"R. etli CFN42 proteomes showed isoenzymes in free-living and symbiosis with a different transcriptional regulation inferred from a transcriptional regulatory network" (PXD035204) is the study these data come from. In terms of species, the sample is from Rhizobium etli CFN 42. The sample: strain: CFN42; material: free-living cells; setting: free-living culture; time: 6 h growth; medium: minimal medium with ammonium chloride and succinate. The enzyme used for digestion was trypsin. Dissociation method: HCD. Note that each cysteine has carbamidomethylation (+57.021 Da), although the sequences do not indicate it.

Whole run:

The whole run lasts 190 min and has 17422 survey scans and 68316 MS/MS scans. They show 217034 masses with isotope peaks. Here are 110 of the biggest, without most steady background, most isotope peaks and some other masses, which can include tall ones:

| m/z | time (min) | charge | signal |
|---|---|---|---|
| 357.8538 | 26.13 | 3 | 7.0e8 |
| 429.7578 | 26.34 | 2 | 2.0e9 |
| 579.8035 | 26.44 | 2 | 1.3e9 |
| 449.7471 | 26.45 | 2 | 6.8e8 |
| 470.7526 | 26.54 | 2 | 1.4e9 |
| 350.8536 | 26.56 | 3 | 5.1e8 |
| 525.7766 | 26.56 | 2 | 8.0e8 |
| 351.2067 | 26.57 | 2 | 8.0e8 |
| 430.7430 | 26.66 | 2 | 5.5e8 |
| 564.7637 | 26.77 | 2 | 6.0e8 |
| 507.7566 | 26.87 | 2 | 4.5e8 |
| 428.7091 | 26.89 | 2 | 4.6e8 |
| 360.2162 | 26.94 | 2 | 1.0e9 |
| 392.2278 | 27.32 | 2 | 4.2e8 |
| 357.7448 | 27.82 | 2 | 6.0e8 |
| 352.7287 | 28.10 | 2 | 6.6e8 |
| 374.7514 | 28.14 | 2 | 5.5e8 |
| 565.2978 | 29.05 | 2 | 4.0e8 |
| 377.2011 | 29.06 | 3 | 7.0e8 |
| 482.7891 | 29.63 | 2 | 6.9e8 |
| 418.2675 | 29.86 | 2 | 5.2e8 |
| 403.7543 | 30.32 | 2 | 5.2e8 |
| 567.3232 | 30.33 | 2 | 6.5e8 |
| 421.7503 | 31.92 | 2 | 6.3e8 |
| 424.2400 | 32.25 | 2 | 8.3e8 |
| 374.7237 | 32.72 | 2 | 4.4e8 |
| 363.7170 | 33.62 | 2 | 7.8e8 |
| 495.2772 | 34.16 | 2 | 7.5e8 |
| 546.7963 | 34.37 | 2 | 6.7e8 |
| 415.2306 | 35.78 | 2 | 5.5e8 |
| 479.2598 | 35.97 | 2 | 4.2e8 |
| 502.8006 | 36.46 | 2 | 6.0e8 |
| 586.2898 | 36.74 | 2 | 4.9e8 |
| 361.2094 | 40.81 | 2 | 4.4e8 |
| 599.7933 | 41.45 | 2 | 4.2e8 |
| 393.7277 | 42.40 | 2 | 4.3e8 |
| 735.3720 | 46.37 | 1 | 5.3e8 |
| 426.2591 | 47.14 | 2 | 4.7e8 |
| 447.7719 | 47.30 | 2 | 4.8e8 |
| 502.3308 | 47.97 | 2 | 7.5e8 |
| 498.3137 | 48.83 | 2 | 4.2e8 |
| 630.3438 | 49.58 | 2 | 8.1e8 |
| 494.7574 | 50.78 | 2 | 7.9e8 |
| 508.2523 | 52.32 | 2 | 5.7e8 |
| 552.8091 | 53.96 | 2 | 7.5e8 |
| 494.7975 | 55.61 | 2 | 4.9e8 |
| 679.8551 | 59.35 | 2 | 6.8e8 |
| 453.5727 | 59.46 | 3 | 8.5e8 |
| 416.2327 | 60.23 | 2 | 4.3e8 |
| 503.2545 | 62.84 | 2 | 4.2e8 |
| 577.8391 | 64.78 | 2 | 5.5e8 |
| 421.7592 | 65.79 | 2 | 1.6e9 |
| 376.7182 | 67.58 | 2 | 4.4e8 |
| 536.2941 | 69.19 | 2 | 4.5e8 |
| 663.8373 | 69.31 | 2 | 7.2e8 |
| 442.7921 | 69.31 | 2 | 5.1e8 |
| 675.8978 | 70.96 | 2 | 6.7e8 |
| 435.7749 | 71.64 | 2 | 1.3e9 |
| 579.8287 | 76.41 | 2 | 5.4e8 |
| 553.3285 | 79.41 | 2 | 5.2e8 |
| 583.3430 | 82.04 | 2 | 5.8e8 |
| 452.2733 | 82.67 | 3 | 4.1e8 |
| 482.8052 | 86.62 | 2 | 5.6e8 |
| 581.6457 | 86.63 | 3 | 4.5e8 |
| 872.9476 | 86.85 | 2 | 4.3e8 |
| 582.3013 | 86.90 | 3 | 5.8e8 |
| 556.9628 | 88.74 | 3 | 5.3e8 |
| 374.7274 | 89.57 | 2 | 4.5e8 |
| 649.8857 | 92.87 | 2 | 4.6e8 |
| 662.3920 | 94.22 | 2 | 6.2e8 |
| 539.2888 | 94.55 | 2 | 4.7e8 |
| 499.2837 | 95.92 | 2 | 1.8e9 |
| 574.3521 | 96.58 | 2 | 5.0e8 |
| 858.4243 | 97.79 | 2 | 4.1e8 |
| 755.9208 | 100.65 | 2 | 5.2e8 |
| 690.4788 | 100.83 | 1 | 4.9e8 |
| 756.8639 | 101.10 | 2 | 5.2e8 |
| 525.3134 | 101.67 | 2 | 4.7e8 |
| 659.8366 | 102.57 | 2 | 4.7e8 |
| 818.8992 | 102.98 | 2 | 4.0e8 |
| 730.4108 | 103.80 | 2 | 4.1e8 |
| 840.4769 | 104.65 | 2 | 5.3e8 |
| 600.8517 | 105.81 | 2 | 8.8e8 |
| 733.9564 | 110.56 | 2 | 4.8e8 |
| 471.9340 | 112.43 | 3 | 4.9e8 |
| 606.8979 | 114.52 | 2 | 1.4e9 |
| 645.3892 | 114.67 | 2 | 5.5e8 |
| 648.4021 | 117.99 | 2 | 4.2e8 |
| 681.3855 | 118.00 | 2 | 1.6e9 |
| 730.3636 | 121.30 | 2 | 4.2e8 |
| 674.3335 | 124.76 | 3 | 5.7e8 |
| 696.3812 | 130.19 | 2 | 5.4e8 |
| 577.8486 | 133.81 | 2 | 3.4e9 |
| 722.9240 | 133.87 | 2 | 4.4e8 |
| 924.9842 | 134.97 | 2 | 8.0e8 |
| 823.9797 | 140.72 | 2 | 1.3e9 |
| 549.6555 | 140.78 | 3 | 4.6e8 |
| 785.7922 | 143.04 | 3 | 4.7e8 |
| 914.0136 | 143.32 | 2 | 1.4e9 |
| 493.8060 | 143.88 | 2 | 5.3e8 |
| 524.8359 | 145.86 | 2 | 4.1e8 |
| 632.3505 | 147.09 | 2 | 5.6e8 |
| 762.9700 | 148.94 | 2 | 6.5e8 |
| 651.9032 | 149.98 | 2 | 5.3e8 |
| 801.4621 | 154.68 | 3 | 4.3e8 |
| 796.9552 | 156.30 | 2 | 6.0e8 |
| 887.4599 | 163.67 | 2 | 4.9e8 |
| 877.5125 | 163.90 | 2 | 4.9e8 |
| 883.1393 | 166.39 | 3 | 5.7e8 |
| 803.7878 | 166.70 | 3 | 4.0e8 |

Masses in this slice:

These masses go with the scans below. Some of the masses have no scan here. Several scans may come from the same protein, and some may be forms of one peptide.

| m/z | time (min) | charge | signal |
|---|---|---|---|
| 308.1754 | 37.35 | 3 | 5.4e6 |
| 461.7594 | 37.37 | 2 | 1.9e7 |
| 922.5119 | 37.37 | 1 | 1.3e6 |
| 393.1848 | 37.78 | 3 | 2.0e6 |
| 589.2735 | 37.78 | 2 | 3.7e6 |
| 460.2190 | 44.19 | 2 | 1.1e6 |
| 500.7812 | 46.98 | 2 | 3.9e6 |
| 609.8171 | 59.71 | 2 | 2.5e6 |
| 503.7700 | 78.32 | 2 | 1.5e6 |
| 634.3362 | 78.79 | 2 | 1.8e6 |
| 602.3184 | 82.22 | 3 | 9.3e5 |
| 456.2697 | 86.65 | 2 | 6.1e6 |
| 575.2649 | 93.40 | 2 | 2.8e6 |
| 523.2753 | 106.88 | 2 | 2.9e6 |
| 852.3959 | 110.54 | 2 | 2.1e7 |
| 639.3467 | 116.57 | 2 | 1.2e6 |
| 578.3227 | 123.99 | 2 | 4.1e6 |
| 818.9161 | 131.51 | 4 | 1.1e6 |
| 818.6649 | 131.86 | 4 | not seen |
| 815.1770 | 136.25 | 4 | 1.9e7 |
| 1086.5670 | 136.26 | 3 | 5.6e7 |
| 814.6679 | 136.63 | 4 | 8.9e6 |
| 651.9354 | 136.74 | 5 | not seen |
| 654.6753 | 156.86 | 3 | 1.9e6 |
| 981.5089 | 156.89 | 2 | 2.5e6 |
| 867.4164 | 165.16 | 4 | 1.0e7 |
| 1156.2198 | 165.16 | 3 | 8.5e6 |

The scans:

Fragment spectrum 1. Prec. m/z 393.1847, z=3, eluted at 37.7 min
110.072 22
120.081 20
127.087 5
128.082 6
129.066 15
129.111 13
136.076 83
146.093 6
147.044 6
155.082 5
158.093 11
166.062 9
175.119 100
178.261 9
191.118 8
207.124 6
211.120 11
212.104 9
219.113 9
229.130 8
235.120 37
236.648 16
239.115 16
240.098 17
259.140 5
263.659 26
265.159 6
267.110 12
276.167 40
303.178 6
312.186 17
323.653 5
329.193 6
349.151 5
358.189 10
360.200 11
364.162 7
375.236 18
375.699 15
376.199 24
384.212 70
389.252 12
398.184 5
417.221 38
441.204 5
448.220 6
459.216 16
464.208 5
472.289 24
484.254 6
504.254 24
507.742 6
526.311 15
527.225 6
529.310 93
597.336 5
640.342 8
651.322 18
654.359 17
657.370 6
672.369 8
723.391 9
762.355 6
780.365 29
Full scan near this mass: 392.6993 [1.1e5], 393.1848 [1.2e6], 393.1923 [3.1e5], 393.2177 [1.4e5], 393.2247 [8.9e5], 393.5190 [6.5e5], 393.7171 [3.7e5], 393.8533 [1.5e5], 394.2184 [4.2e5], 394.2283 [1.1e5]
Peptide call: YPHEFSGGQR - 0.99
Source protein: Probable peptide ABC transporter, ATP binding protein (RHE_CH00178, Q2KDT3)
Assigned peaks: 175.119 -> y(1)+ | 136.076 -> imm Y | 417.221 -> y(4)+ | 780.365 -> y(7)+ | 504.254 -> y(5)+ | 110.072 -> imm H | 120.081 -> imm F | 651.322 -> y(6)+ | 459.216 -> y(8)++ | 360.200 -> y(3)+ | 158.093 -> y(1)-NH3+ | 364.162 -> int PHE | 303.178 -> y(2)+ | 507.742 -> y(9)++ | 527.225 -> b(4)+ | 762.355 -> y(7)-H2O+ | 349.151 -> int FSGG | 398.184 -> b(3)+

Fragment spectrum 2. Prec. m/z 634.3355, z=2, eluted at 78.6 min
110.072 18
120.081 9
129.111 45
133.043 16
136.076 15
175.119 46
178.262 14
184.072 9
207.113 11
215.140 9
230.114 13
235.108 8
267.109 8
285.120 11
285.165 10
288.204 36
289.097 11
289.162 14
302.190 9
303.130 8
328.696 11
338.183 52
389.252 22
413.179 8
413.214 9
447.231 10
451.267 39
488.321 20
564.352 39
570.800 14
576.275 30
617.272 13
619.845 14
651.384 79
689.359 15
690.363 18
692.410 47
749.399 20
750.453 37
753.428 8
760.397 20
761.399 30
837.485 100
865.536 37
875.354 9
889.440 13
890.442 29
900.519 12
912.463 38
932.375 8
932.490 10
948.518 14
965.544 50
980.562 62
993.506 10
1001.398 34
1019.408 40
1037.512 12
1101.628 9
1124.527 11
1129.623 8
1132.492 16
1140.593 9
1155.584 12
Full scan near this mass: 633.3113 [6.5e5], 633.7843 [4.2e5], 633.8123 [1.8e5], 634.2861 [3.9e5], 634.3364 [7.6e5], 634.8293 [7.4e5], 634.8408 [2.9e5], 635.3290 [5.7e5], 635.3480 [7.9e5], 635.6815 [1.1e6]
Peptide call: GSGTQSVYVTLR - 0.99
Source protein: Transcriptional regulator protein, AsnC/GntR family (RHE_PC00043, Q2K186)
Assigned peaks: 837.485 -> y(7)+ | 651.384 -> y(5)+ | 965.544 -> y(8)+ | 175.119 -> y(1)+ | 750.453 -> y(6)+ | 288.204 -> y(2)+ | 389.252 -> y(3)+ | 488.321 -> y(4)+ | 136.076 -> imm Y | 948.518 -> y(8)-NH3+ | 285.120 -> b(4)-H2O+ | 184.072 -> b(3)-H2O+ | 413.179 -> b(5)-H2O+ | 303.130 -> b(4)+
Probable co-eluting peptide: AASFEALETNGR, charge 2, m/z 633.31; its peaks: 230.114 -> b(3)+ | 447.231 -> y(4)+ | 576.275 -> y(5)+ | 689.359 -> y(6)+ | 760.397 -> y(7)+ | 889.440 -> y(8)+

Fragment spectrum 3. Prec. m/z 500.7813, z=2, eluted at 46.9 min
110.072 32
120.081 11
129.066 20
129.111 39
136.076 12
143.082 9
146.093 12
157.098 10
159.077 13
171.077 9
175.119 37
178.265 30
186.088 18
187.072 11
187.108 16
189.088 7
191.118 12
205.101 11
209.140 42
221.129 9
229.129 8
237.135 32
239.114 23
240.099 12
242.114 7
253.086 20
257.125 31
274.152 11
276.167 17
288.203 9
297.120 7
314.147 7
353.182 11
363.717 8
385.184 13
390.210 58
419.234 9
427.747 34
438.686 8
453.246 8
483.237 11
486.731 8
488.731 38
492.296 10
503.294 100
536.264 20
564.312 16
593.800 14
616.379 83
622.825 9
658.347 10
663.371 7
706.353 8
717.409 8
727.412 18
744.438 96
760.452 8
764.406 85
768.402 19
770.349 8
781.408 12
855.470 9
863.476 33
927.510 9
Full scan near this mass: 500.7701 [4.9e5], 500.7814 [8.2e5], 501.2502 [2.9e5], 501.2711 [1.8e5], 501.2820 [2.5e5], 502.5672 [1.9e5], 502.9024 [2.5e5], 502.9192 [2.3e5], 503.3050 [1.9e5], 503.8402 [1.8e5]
Peptide call: AGQQLLNTR - 0.99
Source protein: histidine kinase (RHE_CH03609, Q2K472)
Assigned peaks: 503.294 -> y(4)+ | 744.438 -> y(6)+ | 616.379 -> y(5)+ | 390.210 -> y(3)+ | 175.119 -> y(1)+ | 427.747 -> y(7)-H2O++ | 257.125 -> b(3)+ | 239.114 -> b(3)-H2O+ | 129.066 -> b(2)+ | 186.088 -> int GQ | 727.412 -> y(6)-NH3+ | 276.167 -> y(2)+ | 385.184 -> b(4)+ | 240.099 -> b(3)-NH3+ | 855.470 -> y(7)-NH3+ | 363.717 -> y(6)-H2O++ | 229.129 -> a(3)+ | 314.147 -> int GQQ

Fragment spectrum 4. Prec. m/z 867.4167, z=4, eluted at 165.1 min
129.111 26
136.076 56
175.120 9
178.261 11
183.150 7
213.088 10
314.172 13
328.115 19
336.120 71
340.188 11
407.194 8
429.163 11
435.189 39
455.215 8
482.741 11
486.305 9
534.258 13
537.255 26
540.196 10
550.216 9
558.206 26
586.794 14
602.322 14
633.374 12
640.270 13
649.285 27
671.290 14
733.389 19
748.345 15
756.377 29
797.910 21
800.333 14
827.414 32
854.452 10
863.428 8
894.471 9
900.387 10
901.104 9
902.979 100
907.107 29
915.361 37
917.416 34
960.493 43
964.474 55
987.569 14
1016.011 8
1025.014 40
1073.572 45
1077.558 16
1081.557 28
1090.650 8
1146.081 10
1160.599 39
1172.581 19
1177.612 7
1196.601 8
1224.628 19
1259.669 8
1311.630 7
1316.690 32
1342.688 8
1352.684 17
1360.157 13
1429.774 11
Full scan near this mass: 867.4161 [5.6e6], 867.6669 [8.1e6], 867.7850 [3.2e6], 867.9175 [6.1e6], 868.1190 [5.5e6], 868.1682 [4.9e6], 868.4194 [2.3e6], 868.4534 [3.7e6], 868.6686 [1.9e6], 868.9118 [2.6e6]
Peptide call: DGYVVDVPDDTELEDPLEIQFIHAGGQTHTR - 0.99
Source protein: ABC transporter involved in Fe-S cluster assembly, permease protein (sufD, Q2K806)
Assigned peaks: 902.979 -> y(16)++ | 336.120 -> b(3)+ | 136.076 -> imm Y | 964.474 -> y(9)+ | 960.493 -> y(17)++ | 1025.014 -> y(18)++ | 435.189 -> b(4)+ | 827.414 -> y(8)+ | 907.107 -> y(24)+++ | 756.377 -> y(7)+ | 1081.557 -> y(19)++ | 649.285 -> b(6)+ | 558.206 -> int PDDTE | 797.910 -> y(14)++ | 328.115 -> int PDD | 733.389 -> y(13)++ | 1224.628 -> y(11)+ | 1352.684 -> y(12)+ | 1077.558 -> y(10)+ | 602.322 -> y(16)+++ | 671.290 -> int PDDTEL | 534.258 -> b(5)+ | 1360.157 -> y(24)++ | 314.172 -> int VVD | 429.163 -> int PDDT | 340.188 -> int PLE | 482.741 -> y(9)++ | 213.088 -> int PD | 854.452 -> y(15)++ | 1146.081 -> y(20)++ | 175.120 -> y(1)+ | 894.471 -> y(16)-NH3++ | 407.194 -> a(4)+ | 1016.011 -> y(18)-H2O++ | 455.215 -> int LEDP | 1196.601 -> y(21)++ | 1311.630 -> y(23)++

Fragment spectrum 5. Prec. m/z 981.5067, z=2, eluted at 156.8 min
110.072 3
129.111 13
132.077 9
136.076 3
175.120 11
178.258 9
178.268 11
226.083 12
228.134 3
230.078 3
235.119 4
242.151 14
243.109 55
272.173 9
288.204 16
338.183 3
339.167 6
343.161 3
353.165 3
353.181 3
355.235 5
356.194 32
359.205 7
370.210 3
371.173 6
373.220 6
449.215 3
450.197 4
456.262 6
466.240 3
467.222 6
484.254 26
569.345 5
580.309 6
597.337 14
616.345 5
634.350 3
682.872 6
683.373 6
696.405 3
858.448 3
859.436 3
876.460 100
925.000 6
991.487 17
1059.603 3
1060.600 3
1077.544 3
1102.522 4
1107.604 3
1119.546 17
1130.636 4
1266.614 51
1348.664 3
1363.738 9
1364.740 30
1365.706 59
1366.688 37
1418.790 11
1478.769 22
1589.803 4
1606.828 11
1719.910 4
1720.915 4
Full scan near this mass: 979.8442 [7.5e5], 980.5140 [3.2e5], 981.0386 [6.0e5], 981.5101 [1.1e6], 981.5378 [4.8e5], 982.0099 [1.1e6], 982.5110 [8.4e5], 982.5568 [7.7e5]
Peptide call: NQLQIVFQDPYGSLSPR - 0.99
Source protein: Probable peptide ABC transporter, ATP binding protein (RHE_CH00178, Q2KDT3)
Assigned peaks: 876.460 -> y(8)+ | 243.109 -> b(2)+ | 1266.614 -> y(11)+ | 356.194 -> b(3)+ | 484.254 -> b(4)+ | 1478.769 -> y(13)+ | 1119.546 -> y(10)+ | 991.487 -> y(9)+ | 242.151 -> int QL | 597.337 -> b(5)+ | 226.083 -> b(2)-NH3+ | 175.120 -> y(1)+ | 1606.828 -> y(14)+ | 272.173 -> y(2)+ | 359.205 -> y(3)+ | 467.222 -> b(4)-NH3+ | 339.167 -> b(3)-NH3+ | 580.309 -> b(5)-NH3+ | 355.235 -> int LQI | 569.345 -> a(5)+ | 616.345 -> y(6)+ | 1720.915 -> y(15)+ 13C | 1102.522 -> y(10)-NH3+ | 1589.803 -> y(14)-NH3+ | 1719.910 -> y(15)+ | 136.076 -> imm Y | 466.240 -> b(4)-H2O+ | 370.210 -> int QLQ | 338.183 -> b(3)-H2O+ | 858.448 -> y(8)-H2O+ | 859.436 -> y(8)-NH3+ | 696.405 -> b(6)+ | 1348.664 -> y(12)-NH3+

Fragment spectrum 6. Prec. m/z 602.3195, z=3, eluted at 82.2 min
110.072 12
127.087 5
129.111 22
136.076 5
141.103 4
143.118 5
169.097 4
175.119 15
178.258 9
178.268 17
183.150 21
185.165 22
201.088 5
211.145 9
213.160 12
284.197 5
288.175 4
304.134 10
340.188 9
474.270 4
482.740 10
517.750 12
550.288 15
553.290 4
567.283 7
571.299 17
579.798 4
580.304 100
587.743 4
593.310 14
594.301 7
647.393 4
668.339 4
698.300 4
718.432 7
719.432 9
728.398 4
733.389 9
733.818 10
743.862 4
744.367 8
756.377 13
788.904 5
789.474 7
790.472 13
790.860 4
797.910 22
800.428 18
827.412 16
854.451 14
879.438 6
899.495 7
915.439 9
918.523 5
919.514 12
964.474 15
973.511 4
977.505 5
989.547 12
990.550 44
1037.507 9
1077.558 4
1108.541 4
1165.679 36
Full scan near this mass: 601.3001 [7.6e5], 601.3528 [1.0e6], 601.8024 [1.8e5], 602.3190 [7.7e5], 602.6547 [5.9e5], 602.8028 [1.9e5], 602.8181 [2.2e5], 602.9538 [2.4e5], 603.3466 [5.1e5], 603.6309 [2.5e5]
Compared with scan 4, this peptide measures about 1661.70 Da lighter. Shared peaks include that scan's y(7)+, y(8)+, y(9)+, y(9)++, y(10)+, y(13)++, y(14)++ and y(15)++.
Peptide call: PLEIQFIHAGGQTHTR - 0.98
Source protein: ABC transporter involved in Fe-S cluster assembly, permease protein (sufD, Q2K806)
Assigned peaks: 797.910 -> y(14)++ | 183.150 -> a(2)+ | 827.412 -> y(8)+ | 964.474 -> y(9)+ | 175.119 -> y(1)+ | 854.451 -> y(15)++ | 756.377 -> y(7)+ | 110.072 -> imm H | 482.740 -> y(9)++ | 733.389 -> y(13)++ | 211.145 -> b(2)+ | 340.188 -> b(3)+ | 788.904 -> y(14)-H2O++ | 1077.558 -> y(10)+ | 668.339 -> y(12)-NH3++ | 728.398 -> b(6)+

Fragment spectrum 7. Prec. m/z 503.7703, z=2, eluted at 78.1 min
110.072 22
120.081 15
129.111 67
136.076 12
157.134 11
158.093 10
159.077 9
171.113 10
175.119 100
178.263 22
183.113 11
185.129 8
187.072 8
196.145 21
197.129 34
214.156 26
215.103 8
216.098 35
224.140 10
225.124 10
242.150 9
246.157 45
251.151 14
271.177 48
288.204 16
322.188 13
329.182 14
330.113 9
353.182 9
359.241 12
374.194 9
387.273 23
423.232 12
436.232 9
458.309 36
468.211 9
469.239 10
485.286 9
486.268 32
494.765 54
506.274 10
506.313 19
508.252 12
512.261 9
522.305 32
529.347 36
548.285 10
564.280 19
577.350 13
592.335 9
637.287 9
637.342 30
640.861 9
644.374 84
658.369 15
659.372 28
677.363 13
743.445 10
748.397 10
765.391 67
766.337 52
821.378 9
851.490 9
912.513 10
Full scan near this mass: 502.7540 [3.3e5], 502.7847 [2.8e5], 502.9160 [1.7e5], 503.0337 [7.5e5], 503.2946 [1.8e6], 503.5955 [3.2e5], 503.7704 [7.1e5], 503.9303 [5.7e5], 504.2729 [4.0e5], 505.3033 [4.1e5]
Peptide call: QIQDYLAR - 0.99
Source protein: Transcriptional regulator protein, AsnC/GntR family (RHE_PC00043, Q2K186)
Assigned peaks: 175.119 -> y(1)+ | 765.391 -> y(6)+ | 494.765 -> precursor-H2O++ | 246.157 -> y(2)+ | 522.305 -> y(4)+ | 214.156 -> a(2)+ | 359.241 -> y(3)+ | 136.076 -> imm Y | 224.140 -> b(2)-H2O+ | 225.124 -> b(2)-NH3+ | 158.093 -> y(1)-NH3+ | 374.194 -> y(6)-H2O++ | 468.211 -> b(4)-NH3+ | 242.150 -> b(2)+ | 353.182 -> b(3)-NH3+
Probable co-eluting peptide: LHAADEEVDAAVIR, charge 3, m/z 503.60; its peaks: 251.151 -> b(2)+ | 288.204 -> y(2)+ | 322.188 -> b(3)+ | 387.273 -> y(3)+ | 458.309 -> y(4)+ | 508.252 -> b(5)+ | 529.347 -> y(5)+ | 644.374 -> y(6)+ | 743.445 -> y(7)+ | 766.337 -> b(7)+

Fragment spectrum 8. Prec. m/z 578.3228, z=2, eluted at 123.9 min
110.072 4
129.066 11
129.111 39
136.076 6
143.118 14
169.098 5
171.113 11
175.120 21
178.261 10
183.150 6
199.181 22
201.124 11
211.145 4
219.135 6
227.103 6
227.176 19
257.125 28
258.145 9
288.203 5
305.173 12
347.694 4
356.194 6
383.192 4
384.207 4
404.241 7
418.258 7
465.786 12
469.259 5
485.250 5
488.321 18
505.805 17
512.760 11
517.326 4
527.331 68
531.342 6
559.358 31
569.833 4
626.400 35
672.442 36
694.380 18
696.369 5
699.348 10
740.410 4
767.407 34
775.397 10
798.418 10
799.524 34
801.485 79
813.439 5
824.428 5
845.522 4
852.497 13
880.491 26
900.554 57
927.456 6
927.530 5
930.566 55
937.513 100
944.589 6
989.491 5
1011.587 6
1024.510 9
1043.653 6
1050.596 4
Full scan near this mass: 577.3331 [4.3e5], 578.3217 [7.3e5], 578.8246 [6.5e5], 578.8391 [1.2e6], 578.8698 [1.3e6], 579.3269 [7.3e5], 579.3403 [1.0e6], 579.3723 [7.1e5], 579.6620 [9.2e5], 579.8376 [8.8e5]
Peptide call: DLDRPVAIGLS - 0.99
Source protein: Transcriptional regulator protein, AsnC/GntR family (RHE_PC00043, Q2K186)
Assigned peaks: 937.513 -> b(9)+ | 767.407 -> b(7)+ | 880.491 -> b(8)+ | 852.497 -> a(8)+ | 201.124 -> a(2)+ | 258.145 -> y(3)-H2O+ | 219.135 -> y(2)+ | 696.369 -> b(6)+ | 927.530 -> y(9)+ | 469.259 -> b(9)++ | 384.207 -> b(7)++ | 1050.596 -> b(10)+
Probable co-eluting peptide: GAQVELASLIR, charge 2, m/z 578.84; its peaks: 129.066 -> b(2)+ | 175.120 -> y(1)+ | 257.125 -> b(3)+ | 288.203 -> y(2)+ | 356.194 -> b(4)+ | 488.321 -> y(4)+ | 559.358 -> y(5)+ | 672.442 -> y(6)+ | 801.485 -> y(7)+ | 900.554 -> y(8)+

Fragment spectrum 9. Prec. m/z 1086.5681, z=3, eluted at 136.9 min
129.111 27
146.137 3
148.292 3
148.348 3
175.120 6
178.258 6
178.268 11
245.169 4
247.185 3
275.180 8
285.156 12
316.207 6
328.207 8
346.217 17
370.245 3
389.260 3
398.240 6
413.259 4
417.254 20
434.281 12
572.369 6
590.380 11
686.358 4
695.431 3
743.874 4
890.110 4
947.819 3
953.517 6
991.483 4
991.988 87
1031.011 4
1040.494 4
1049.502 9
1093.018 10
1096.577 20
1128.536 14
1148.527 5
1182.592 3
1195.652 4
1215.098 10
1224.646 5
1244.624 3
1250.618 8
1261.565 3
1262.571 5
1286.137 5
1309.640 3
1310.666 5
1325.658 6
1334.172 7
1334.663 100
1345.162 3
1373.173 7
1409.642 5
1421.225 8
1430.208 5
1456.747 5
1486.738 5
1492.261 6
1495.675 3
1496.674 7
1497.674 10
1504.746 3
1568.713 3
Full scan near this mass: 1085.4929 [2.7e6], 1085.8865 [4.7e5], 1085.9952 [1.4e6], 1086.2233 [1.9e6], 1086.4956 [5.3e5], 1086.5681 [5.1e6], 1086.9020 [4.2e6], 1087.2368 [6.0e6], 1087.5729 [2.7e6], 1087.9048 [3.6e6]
Peptide call: GINLLGAESHTDVTMVLGHDVPHTGSTEVIR selected as M+2 - 0.90
Source protein: ABC transporter involved in Fe-S cluster assembly, permease protein (sufD, Q2K806)
Assigned peaks: 1096.577 -> y(10)+ | 285.156 -> b(3)+ | 1373.173 -> y(26)++ | 398.240 -> b(4)+ | 175.120 -> y(1)+ | 1486.738 -> y(14)-H2O+ | 1310.666 -> y(12)+ | 743.874 -> y(14)-H2O++ | 1195.652 -> y(11)+ | 1031.011 -> b(20)++ | 370.245 -> y(3)-NH3+ | 1504.746 -> y(14)+ | 1244.624 -> y(23)++

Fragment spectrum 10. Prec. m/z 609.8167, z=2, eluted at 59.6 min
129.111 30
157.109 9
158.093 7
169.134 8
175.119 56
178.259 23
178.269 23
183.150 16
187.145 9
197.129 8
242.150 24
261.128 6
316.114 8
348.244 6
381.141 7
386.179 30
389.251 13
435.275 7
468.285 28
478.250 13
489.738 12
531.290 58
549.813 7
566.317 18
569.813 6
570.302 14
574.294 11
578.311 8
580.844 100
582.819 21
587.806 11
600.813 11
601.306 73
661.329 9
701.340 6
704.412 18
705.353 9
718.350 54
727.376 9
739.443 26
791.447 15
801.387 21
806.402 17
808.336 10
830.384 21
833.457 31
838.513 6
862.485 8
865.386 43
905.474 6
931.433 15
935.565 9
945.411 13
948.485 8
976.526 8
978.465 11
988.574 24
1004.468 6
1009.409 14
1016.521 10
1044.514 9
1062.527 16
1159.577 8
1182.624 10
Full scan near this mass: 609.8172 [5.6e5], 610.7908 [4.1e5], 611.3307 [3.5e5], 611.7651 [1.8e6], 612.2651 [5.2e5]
Peptide call: RNDAIMETIR - 0.99
Source protein: Transcriptional regulator protein, AsnC/GntR family (RHE_PC00043, Q2K186)
Assigned peaks: 601.306 -> precursor-NH3++ | 175.119 -> y(1)+ | 833.457 -> y(7)+ | 386.179 -> b(3)+ | 830.384 -> b(7)+ | 1062.527 -> y(9)+ | 931.433 -> b(8)+ | 570.302 -> b(5)+ | 389.251 -> y(3)+ | 600.813 -> precursor-H2O++ | 1016.521 -> a(9)+ | 1044.514 -> b(9)+ | 157.109 -> y(1)-H2O+ | 948.485 -> y(8)+ | 158.093 -> y(1)-NH3+ | 701.340 -> b(6)+

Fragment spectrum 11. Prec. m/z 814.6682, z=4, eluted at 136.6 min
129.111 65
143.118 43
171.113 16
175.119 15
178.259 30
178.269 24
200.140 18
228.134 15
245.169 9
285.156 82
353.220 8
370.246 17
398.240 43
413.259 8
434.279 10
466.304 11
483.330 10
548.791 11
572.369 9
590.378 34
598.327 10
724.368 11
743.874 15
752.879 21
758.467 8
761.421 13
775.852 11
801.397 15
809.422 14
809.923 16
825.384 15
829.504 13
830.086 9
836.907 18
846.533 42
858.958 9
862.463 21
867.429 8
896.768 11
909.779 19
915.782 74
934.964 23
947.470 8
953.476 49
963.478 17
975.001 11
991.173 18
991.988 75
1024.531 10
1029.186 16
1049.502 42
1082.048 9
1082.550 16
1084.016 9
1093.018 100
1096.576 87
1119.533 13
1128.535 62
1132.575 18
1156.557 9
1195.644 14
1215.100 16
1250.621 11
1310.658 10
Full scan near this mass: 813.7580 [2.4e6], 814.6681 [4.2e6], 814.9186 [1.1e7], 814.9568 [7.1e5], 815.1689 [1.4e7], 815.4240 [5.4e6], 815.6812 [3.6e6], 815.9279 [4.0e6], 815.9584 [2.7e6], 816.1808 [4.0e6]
Peptide call: GINLLGAESHTDVTMVLGHDVPHTGSTEVIR - 0.99
Source protein: ABC transporter involved in Fe-S cluster assembly, permease protein (sufD, Q2K806)
Assigned peaks: 1096.576 -> y(10)+ | 285.156 -> b(3)+ | 915.782 -> y(26)+++ | 953.476 -> y(27)+++ | 143.118 -> a(2)+ | 398.240 -> b(4)+ | 752.879 -> y(14)++ | 862.463 -> y(8)+ | 1132.575 -> y(21)++ | 991.173 -> y(28)+++ | 200.140 -> int IN-CO | 370.246 -> y(3)-NH3+ | 1082.550 -> y(20)++ 13C | 1029.186 -> y(29)+++ | 171.113 -> b(2)+ | 809.923 -> y(15)++ 13C | 228.134 -> int IN | 743.874 -> y(14)-H2O++ | 175.119 -> y(1)+ | 1195.644 -> y(11)+ | 809.422 -> y(15)++ | 761.421 -> y(7)+ | 896.768 -> y(25)+++ | 975.001 -> y(18)++ | 724.368 -> y(13)++ | 548.791 -> y(10)++ | 1024.531 -> y(19)++ | 598.327 -> y(11)++ | 830.086 -> y(23)+++ | 1082.048 -> y(20)++ | 858.958 -> y(16)++

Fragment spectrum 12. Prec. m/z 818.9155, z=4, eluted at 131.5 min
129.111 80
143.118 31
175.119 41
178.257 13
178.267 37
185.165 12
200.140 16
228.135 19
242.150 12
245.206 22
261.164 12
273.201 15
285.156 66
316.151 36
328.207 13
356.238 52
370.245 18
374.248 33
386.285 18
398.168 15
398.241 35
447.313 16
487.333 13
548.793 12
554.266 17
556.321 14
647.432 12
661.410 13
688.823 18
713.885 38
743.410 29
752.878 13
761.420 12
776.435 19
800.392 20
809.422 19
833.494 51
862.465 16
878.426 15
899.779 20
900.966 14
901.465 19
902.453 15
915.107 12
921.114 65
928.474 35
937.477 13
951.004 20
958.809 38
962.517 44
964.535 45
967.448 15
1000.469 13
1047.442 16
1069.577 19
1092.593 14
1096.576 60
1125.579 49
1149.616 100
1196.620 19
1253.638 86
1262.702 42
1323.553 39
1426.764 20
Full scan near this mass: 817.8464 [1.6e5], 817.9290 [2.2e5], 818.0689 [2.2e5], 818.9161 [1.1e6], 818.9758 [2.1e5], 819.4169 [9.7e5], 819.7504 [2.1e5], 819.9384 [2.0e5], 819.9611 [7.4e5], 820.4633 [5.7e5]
Peptide call: GINLLGAESHTDVTM(+15.99)VLGHDVPHTGSTEVIR selected as M+1 - 0.90
Source protein: ABC transporter involved in Fe-S cluster assembly, permease protein (sufD, Q2K806)
Assigned peaks: 285.156 -> b(3)+ | 921.114 -> y(26)+++ | 1096.576 -> y(10)+ | 175.119 -> y(1)+ | 958.809 -> y(27)+++ | 316.151 -> int TDV | 398.241 -> b(4)+ | 143.118 -> a(2)+ | 743.410 -> y(7)-H2O+ | 809.422 -> y(15)++ | 370.245 -> y(3)-NH3+ | 862.465 -> y(8)+ | 878.426 -> y(24)+++ | 752.878 -> y(14)++ | 761.420 -> y(7)+ | 242.150 -> int LGA | 548.793 -> y(10)++

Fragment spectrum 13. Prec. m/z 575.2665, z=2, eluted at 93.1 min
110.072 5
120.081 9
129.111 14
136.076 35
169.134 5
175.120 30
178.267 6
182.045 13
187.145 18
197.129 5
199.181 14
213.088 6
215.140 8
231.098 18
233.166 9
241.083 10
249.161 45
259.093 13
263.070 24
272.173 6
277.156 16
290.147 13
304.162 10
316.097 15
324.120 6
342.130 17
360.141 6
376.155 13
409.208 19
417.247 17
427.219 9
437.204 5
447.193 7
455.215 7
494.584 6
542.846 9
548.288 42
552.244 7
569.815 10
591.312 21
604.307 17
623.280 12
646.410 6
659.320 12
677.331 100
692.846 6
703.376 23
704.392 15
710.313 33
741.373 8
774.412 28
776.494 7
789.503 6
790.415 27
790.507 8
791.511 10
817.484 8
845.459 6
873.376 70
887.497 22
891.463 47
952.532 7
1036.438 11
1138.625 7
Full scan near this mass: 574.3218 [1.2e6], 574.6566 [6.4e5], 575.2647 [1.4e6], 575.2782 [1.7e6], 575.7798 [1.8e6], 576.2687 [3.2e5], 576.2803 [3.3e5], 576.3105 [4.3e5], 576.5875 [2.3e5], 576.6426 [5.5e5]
Peptide call: LYYSAFDDR - 0.98
Source protein: Transcriptional regulator protein, AsnC/GntR family (RHE_PC00043, Q2K186)
Assigned peaks: 873.376 -> y(7)+ | 249.161 -> a(2)+ | 136.076 -> imm Y | 710.313 -> y(6)+ | 175.120 -> y(1)+ | 277.156 -> b(2)+ | 290.147 -> y(2)+ | 623.280 -> y(5)+ | 1036.438 -> y(8)+ | 120.081 -> imm F | 552.244 -> y(4)+

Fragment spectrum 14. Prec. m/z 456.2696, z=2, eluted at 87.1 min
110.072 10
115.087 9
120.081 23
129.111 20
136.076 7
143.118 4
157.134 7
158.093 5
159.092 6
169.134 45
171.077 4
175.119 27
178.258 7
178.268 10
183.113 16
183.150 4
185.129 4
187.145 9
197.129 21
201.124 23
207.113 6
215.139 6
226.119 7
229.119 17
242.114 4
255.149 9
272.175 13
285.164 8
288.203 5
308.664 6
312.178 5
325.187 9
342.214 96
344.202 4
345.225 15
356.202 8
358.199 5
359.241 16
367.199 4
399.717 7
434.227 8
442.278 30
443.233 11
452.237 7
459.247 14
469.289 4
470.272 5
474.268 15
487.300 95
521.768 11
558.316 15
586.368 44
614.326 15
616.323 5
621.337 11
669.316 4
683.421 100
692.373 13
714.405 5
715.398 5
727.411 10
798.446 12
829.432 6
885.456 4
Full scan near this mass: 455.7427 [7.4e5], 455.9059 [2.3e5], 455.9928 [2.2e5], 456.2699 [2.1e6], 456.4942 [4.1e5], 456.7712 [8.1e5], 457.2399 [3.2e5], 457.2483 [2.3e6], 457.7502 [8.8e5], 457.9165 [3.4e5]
Peptide call: LDPVQALR - 0.99
Source protein: Probable lipoprotein ABC transporter, permease protein (RHE_CH01624, Q2K9R3)
Assigned peaks: 683.421 -> y(6)+ | 342.214 -> y(6)++ | 487.300 -> y(4)+ | 169.134 -> int PV-CO | 586.368 -> y(5)+ | 175.119 -> y(1)+ | 201.124 -> a(2)+ | 197.129 -> int PV | 229.119 -> b(2)+ | 359.241 -> y(3)+ | 798.446 -> y(7)+ | 325.187 -> int PVQ | 157.134 -> int AL-CO | 288.203 -> y(2)+ | 470.272 -> y(4)-NH3+ | 158.093 -> y(1)-NH3+ | 185.129 -> int AL | 469.289 -> y(4)-H2O+
Probable co-eluting peptide: WLGDPVAR, charge 2, m/z 457.25; its peaks: 345.225 -> y(3)+ | 442.278 -> y(4)+ | 614.326 -> y(6)+ | 727.411 -> y(7)+

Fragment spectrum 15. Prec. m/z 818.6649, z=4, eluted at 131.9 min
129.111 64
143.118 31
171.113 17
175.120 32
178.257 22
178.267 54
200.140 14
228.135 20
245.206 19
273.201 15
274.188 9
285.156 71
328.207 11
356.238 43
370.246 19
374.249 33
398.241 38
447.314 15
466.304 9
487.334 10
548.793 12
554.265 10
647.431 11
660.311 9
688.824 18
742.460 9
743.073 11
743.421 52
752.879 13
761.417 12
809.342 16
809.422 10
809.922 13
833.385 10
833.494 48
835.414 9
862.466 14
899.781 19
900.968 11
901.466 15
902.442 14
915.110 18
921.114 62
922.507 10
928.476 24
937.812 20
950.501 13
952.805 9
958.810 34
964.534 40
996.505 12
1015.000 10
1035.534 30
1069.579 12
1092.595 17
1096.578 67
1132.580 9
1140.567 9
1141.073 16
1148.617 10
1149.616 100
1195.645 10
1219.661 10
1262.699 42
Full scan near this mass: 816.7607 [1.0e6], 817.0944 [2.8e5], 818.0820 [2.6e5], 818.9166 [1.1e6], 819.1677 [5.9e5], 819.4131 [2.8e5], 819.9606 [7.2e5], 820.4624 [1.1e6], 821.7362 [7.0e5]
Against scan 11, this peptide measures about 15.99 Da heavier. Recurring here: that scan's y(1)+, y(7)+, y(8)+, y(10)+, y(10)++, y(11)+, y(14)++ and y(15)++. Shifted by that mass, divided by the ion's charge: scan 11's y(21)++ to 1140.567, y(23)+++ to 835.414, y(26)+++ to 921.114, y(27)+++ to 958.810, y(28)+++ to 996.505.
Peptide call: GINLLGAESHTDVTM(+15.99)VLGHDVPHTGSTEVIR - 0.90
Source protein: ABC transporter involved in Fe-S cluster assembly, permease protein (sufD, Q2K806)
Assigned peaks: 285.156 -> b(3)+ | 1096.578 -> y(10)+ | 921.114 -> y(26)+++ | 398.241 -> b(4)+ | 958.810 -> y(27)+++ | 175.120 -> y(1)+ | 143.118 -> a(2)+ | 370.246 -> y(3)-NH3+ | 171.113 -> b(2)+ | 1141.073 -> y(21)++ 13C | 862.466 -> y(8)+ | 752.879 -> y(14)++ | 809.922 -> y(15)++ 13C | 548.793 -> y(10)++ | 996.505 -> y(28)+++ | 761.417 -> y(7)+ | 809.422 -> y(15)++ | 1195.645 -> y(11)+ | 835.414 -> y(23)+++ | 1140.567 -> y(21)++

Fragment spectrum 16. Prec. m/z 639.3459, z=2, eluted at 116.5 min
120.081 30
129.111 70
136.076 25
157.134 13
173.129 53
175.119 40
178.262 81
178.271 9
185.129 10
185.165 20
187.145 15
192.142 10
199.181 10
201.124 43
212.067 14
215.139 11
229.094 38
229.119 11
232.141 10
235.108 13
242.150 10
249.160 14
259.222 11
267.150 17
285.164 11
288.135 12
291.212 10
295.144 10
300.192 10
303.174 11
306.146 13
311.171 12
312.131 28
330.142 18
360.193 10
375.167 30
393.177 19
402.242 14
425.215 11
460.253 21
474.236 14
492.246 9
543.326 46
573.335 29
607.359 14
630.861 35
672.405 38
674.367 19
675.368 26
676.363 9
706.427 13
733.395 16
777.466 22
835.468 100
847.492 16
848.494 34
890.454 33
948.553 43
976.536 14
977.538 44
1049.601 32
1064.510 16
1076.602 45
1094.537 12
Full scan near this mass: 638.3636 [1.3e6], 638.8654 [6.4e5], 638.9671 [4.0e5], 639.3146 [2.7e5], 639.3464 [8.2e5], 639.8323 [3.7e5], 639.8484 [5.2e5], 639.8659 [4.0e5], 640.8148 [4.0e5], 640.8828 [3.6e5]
Peptide call: NNTLYVLAVDR - 0.99
Source protein: histidine kinase (RHE_CH03609, Q2K472)
Assigned peaks: 835.468 -> y(7)+ | 948.553 -> y(8)+ | 175.119 -> y(1)+ | 672.405 -> y(6)+ | 229.094 -> b(2)+ | 1049.601 -> y(9)+ | 573.335 -> y(5)+ | 312.131 -> b(3)-H2O+ | 136.076 -> imm Y | 460.253 -> y(4)+ | 330.142 -> b(3)+ | 212.067 -> b(2)-NH3+ | 425.215 -> b(4)-H2O+ | 492.246 -> int NTLY

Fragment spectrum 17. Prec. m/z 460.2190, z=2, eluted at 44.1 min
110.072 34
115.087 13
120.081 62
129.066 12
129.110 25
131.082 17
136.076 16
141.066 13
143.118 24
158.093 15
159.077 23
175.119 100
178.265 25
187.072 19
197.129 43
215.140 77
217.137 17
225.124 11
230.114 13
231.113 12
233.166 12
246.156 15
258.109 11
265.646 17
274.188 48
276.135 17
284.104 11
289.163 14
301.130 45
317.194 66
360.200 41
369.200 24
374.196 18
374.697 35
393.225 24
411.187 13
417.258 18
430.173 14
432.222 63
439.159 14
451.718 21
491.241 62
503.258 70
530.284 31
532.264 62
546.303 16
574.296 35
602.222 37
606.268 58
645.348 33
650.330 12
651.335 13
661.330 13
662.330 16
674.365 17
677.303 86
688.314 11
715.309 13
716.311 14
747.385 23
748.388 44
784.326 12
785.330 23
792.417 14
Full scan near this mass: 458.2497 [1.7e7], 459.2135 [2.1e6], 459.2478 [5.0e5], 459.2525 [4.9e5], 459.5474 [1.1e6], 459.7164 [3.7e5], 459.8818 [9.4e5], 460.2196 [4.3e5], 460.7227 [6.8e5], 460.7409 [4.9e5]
Peptide call: EIADMANR - 0.99
Source protein: histidine kinase (RHE_CH03609, Q2K472)
Assigned peaks: 175.119 -> y(1)+ | 677.303 -> y(6)+ | 215.140 -> a(2)+ | 491.241 -> y(4)+ | 606.268 -> y(5)+ | 360.200 -> y(3)+ | 158.093 -> y(1)-NH3+ | 289.163 -> y(2)+ | 411.187 -> b(4)-H2O+ | 225.124 -> b(2)-H2O+

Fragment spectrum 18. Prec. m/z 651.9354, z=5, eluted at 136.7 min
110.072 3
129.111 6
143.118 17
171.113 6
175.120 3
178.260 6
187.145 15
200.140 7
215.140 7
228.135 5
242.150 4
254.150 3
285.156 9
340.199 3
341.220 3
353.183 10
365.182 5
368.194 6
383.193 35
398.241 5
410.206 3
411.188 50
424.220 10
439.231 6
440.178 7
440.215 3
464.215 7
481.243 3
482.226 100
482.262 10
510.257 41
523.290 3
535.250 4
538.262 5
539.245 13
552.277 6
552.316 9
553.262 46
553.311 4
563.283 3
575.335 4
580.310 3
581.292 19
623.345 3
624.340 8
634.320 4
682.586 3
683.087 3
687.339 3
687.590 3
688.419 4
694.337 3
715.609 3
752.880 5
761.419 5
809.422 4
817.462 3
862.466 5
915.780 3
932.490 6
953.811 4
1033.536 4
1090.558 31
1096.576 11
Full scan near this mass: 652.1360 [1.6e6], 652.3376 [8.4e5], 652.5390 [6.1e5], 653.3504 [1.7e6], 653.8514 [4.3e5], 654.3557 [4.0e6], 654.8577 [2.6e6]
The same neutral mass as scan 11, at another charge and at about the same time. Recurring here: that scan's b(4)+, y(1)+, y(7)+, y(8)+, y(10)+, y(14)++, y(15)++ and y(26)+++.
Peptide call: GINLLGAESHTDVTMVLGHDVPHTGSTEVIR - 0.90
Source protein: ABC transporter involved in Fe-S cluster assembly, permease protein (sufD, Q2K806)
Assigned peaks: 143.118 -> a(2)+ | 1096.576 -> y(10)+ | 285.156 -> b(3)+ | 171.113 -> b(2)+ | 862.466 -> y(8)+ | 752.880 -> y(14)++ | 398.241 -> b(4)+ | 761.419 -> y(7)+ | 809.422 -> y(15)++ | 175.120 -> y(1)+ | 915.780 -> y(26)+++ | 110.072 -> imm H
Probable co-eluting peptide: TLGTDEIMAVVR, charge 2, m/z 652.85; its peaks: 215.140 -> b(2)+ | 575.335 -> y(5)+ | 688.419 -> y(6)+ | 817.462 -> y(7)+ | 932.490 -> y(8)+ | 1033.536 -> y(9)+ | 1090.558 -> y(10)+

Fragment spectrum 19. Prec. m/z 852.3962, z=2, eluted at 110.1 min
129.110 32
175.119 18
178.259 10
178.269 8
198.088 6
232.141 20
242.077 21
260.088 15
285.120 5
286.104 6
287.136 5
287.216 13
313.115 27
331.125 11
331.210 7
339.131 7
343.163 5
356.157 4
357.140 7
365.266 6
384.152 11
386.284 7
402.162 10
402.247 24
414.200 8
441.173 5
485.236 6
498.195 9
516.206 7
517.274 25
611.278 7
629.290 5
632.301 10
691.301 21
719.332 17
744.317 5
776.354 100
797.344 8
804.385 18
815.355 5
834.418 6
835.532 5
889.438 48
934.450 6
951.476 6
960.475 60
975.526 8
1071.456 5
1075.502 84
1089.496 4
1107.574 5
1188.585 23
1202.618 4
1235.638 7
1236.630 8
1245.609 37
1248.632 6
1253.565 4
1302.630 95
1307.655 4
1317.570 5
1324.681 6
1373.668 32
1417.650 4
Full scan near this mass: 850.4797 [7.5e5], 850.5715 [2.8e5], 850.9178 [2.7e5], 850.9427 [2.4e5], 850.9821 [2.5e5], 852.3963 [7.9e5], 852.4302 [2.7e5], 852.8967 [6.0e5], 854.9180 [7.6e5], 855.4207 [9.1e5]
Peptide call: DGSAAGGLDALGSDDAVGR - 0.99
Source protein: ABC transporter involved in Fe-S cluster assembly, permease protein (sufD, Q2K806)
Assigned peaks: 776.354 -> y(8)+ | 1302.630 -> y(14)+ | 1075.502 -> y(11)+ | 960.475 -> y(10)+ | 889.438 -> y(9)+ | 1245.609 -> y(13)+ | 1373.668 -> y(15)+ | 313.115 -> b(4)-H2O+ | 517.274 -> y(5)+ | 402.247 -> y(4)+ | 1188.585 -> y(12)+ | 242.077 -> b(3)-H2O+ | 232.141 -> y(2)+ | 175.119 -> y(1)+ | 719.332 -> y(7)+ | 260.088 -> b(3)+ | 331.125 -> b(4)+ | 384.152 -> b(5)-H2O+ | 402.162 -> b(5)+ | 632.301 -> y(6)+ | 498.195 -> b(7)-H2O+ | 797.344 -> b(10)-H2O+ | 611.278 -> b(8)-H2O+ | 516.206 -> b(7)+ | 331.210 -> y(3)+ | 815.355 -> b(10)+ | 287.136 -> int GSAA | 441.173 -> b(6)-H2O+ | 744.317 -> b(9)+ | 629.290 -> b(8)+ | 343.163 -> int GGLD

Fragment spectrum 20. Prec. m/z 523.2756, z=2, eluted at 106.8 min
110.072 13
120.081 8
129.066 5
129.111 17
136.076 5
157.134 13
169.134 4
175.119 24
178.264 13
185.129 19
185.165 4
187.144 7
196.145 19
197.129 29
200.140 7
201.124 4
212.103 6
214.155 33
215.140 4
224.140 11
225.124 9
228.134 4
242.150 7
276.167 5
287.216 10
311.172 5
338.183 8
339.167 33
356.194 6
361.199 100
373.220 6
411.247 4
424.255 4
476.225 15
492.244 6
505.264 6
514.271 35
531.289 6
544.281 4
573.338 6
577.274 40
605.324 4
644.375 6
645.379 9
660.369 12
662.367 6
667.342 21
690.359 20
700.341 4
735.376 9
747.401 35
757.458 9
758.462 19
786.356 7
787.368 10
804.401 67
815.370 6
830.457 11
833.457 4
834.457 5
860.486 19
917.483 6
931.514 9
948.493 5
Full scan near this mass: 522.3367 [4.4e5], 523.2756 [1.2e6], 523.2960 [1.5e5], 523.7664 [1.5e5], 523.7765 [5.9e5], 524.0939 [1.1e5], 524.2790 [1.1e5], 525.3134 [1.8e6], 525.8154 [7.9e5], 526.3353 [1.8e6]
Peptide call: QINLTDWR - 0.99
Source protein: Probable lipoprotein ABC transporter, permease protein (RHE_CH01624, Q2K9R3)
Assigned peaks: 361.199 -> y(2)+ | 804.401 -> y(6)+ | 577.274 -> y(4)+ | 514.271 -> precursor-H2O++ | 339.167 -> b(3)-NH3+ | 214.155 -> a(2)+ | 197.129 -> int LT-H2O | 175.119 -> y(1)+ | 667.342 -> b(6)-H2O+ | 690.359 -> y(5)+ | 476.225 -> y(3)+ | 224.140 -> b(2)-H2O+ | 787.368 -> y(6)-NH3+ | 225.124 -> b(2)-NH3+ | 338.183 -> b(3)-H2O+ | 187.144 -> int LT-CO | 200.140 -> int IN-CO | 242.150 -> b(2)+ | 917.483 -> y(7)+ | 356.194 -> b(3)+ | 228.134 -> int IN | 215.140 -> int LT

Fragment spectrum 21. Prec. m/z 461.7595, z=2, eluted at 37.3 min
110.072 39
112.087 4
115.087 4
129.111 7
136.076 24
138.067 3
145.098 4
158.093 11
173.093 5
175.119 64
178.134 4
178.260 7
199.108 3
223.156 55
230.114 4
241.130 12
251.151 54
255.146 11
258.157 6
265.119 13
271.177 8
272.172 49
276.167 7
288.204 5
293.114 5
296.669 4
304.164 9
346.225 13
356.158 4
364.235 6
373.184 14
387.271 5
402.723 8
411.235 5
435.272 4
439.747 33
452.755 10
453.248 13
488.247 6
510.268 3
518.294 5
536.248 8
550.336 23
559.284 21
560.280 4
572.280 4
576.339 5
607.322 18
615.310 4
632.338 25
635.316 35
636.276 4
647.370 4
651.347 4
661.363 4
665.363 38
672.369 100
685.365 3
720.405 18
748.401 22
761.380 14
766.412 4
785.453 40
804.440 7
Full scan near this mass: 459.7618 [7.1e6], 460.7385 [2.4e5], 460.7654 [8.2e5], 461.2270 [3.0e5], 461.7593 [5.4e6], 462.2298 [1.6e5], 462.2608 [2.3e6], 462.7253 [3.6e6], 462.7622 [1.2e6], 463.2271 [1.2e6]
Peptide call: HLLASEPR - 0.95
Source protein: Probable peptide ABC transporter, ATP binding protein (RHE_CH00178, Q2KDT3)
Assigned peaks: 672.369 -> y(6)+ | 175.119 -> y(1)+ | 223.156 -> a(2)+ | 251.151 -> b(2)+ | 272.172 -> y(2)+ | 785.453 -> y(7)+ | 110.072 -> imm H | 748.401 -> b(7)+ | 559.284 -> y(5)+ | 720.405 -> a(7)+ | 346.225 -> b(3)-H2O+ | 453.248 -> precursor-NH3++ | 255.146 -> y(2)-NH3+ | 158.093 -> y(1)-NH3+ | 452.755 -> precursor-H2O++ | 488.247 -> y(4)+ | 364.235 -> b(3)+ | 435.272 -> b(4)+ | 651.347 -> b(6)+ | 112.087 -> imm R-NH3
Probable co-eluting peptide: TRDYVIR, charge 2, m/z 461.76; its peaks: 258.157 -> b(2)+ | 288.204 -> y(2)+ | 373.184 -> b(3)+ | 387.271 -> y(3)+ | 536.248 -> b(4)+ | 550.336 -> y(4)+ | 635.316 -> b(5)+ | 665.363 -> y(5)+

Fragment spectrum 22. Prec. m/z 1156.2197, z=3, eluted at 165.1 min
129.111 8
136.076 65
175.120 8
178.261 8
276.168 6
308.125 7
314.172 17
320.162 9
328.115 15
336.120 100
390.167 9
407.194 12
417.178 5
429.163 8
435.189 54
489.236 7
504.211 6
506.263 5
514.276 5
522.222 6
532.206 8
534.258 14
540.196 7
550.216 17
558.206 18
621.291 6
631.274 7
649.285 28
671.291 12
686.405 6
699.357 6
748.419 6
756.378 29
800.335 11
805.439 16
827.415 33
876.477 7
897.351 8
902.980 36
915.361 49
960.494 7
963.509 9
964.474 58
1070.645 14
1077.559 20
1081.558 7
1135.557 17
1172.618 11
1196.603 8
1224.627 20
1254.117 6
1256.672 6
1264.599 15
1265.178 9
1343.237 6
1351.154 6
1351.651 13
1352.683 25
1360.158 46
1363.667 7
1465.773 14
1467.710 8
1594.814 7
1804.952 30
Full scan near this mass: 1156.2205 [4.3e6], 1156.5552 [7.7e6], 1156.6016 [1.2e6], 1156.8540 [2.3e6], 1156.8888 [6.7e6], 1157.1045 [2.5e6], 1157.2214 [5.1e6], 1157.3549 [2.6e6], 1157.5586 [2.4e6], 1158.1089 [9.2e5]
The same neutral mass as scan 4, at another charge and at about the same time. The peaks in common include that scan's y(10)+, y(11)+, y(12)+, y(16)++, y(17)++, y(19)++, y(21)++ and y(24)++.
Peptide call: DGYVVDVPDDTELEDPLEIQFIHAGGQTHTR - 0.99
Source protein: ABC transporter involved in Fe-S cluster assembly, permease protein (sufD, Q2K806)
Assigned peaks: 336.120 -> b(3)+ | 136.076 -> imm Y | 964.474 -> y(9)+ | 435.189 -> b(4)+ | 1360.158 -> y(24)++ | 902.980 -> y(16)++ | 827.415 -> y(8)+ | 1804.952 -> y(16)+ | 756.378 -> y(7)+ | 649.285 -> b(6)+ | 1352.683 -> y(12)+ | 1224.627 -> y(11)+ | 1077.559 -> y(10)+ | 558.206 -> int PDDTE | 314.172 -> int VVD | 328.115 -> int PDD | 1465.773 -> y(13)+ | 534.258 -> b(5)+ | 1351.651 -> y(24)-NH3++ | 407.194 -> a(4)+ | 671.291 -> int PDDTEL | 320.162 -> int GYV | 1196.603 -> y(21)++ | 429.163 -> int PDDT | 175.120 -> y(1)+ | 1081.558 -> y(19)++ | 631.274 -> b(6)-H2O+ | 960.494 -> y(17)++ | 308.125 -> a(3)+ | 1594.814 -> y(14)+ | 699.357 -> y(6)+ | 1254.117 -> y(22)++ | 621.291 -> a(6)+ | 1351.154 -> y(24)-H2O++ | 276.168 -> y(2)+ | 506.263 -> a(5)+ | 514.276 -> y(4)+ | 417.178 -> b(4)-H2O+

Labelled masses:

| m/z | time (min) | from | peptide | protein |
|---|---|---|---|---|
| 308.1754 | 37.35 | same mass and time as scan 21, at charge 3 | HLLASEPR | Probable peptide ABC transporter, ATP binding protein (Q2KDT3) |
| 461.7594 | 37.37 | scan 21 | HLLASEPR | Probable peptide ABC transporter, ATP binding protein (Q2KDT3) |
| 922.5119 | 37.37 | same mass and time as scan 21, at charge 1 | HLLASEPR | Probable peptide ABC transporter, ATP binding protein (Q2KDT3) |
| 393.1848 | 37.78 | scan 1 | YPHEFSGGQR | Probable peptide ABC transporter, ATP binding protein (Q2KDT3) |
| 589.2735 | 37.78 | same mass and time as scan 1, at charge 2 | YPHEFSGGQR | Probable peptide ABC transporter, ATP binding protein (Q2KDT3) |
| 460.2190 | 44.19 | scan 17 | EIADMANR | histidine kinase (Q2K472) |
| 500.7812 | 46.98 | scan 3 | AGQQLLNTR | histidine kinase (Q2K472) |
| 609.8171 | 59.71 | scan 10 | RNDAIMETIR | Transcriptional regulator protein, AsnC/GntR family (Q2K186) |
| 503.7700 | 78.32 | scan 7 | QIQDYLAR | Transcriptional regulator protein, AsnC/GntR family (Q2K186) |
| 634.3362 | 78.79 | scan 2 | GSGTQSVYVTLR | Transcriptional regulator protein, AsnC/GntR family (Q2K186) |
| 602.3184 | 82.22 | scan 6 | PLEIQFIHAGGQTHTR | sufD |
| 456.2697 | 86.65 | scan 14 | LDPVQALR | Probable lipoprotein ABC transporter, permease protein (Q2K9R3) |
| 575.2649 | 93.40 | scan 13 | LYYSAFDDR | Transcriptional regulator protein, AsnC/GntR family (Q2K186) |
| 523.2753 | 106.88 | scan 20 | QINLTDWR | Probable lipoprotein ABC transporter, permease protein (Q2K9R3) |
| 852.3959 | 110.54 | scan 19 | DGSAAGGLDALGSDDAVGR | sufD |
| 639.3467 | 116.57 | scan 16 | NNTLYVLAVDR | histidine kinase (Q2K472) |
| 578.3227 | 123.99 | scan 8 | DLDRPVAIGLS | Transcriptional regulator protein, AsnC/GntR family (Q2K186) |
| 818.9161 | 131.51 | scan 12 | GINLLGAESHTDVTM(+15.99)VLGHDVPHTGSTEVIR selected as M+1 | sufD |
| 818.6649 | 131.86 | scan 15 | GINLLGAESHTDVTM(+15.99)VLGHDVPHTGSTEVIR | sufD |
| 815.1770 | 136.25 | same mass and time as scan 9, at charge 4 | GINLLGAESHTDVTMVLGHDVPHTGSTEVIR selected as M+2 | sufD |
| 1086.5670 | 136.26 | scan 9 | GINLLGAESHTDVTMVLGHDVPHTGSTEVIR selected as M+2 | sufD |
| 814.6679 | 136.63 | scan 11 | GINLLGAESHTDVTMVLGHDVPHTGSTEVIR | sufD |
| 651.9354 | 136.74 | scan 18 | GINLLGAESHTDVTMVLGHDVPHTGSTEVIR | sufD |
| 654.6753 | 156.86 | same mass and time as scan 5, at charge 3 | NQLQIVFQDPYGSLSPR | Probable peptide ABC transporter, ATP binding protein (Q2KDT3) |
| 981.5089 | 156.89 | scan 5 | NQLQIVFQDPYGSLSPR | Probable peptide ABC transporter, ATP binding protein (Q2KDT3) |
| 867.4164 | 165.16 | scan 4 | DGYVVDVPDDTELEDPLEIQFIHAGGQTHTR | sufD |
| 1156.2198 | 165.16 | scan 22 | DGYVVDVPDDTELEDPLEIQFIHAGGQTHTR | sufD |

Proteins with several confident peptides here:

- Scans 1, 5 and 21: 3 peptides of Probable peptide ABC transporter, ATP binding protein (RHE_CH00178, Q2KDT3). These scans cover residues 255-262, 362-378 and 422-431 of its 542 residues.
- Scans 2, 7, 8, 10 and 13: 5 peptides of Transcriptional regulator protein, AsnC/GntR family (RHE_PC00043, Q2K186). These scans cover residues 12-23, 106-115, 170-178 and 216-234 of its 234 residues.
- Scans 3, 16 and 17: 3 peptides of histidine kinase (RHE_CH03609, Q2K472). These scans cover residues 100-119 and 306-313 of its 550 residues.
- Scans 4, 6, 9, 11, 12, 15, 18, 19 and 22: 4 peptides of ABC transporter involved in Fe-S cluster assembly, permease protein (sufD, Q2K806). These scans cover residues 118-136, 144-174 and 274-304 of its 424 residues.
- Scans 14 and 20: 2 peptides of Probable lipoprotein ABC transporter, permease protein (RHE_CH01624, Q2K9R3). These scans cover residues 215-222 and 372-379 of its 381 residues.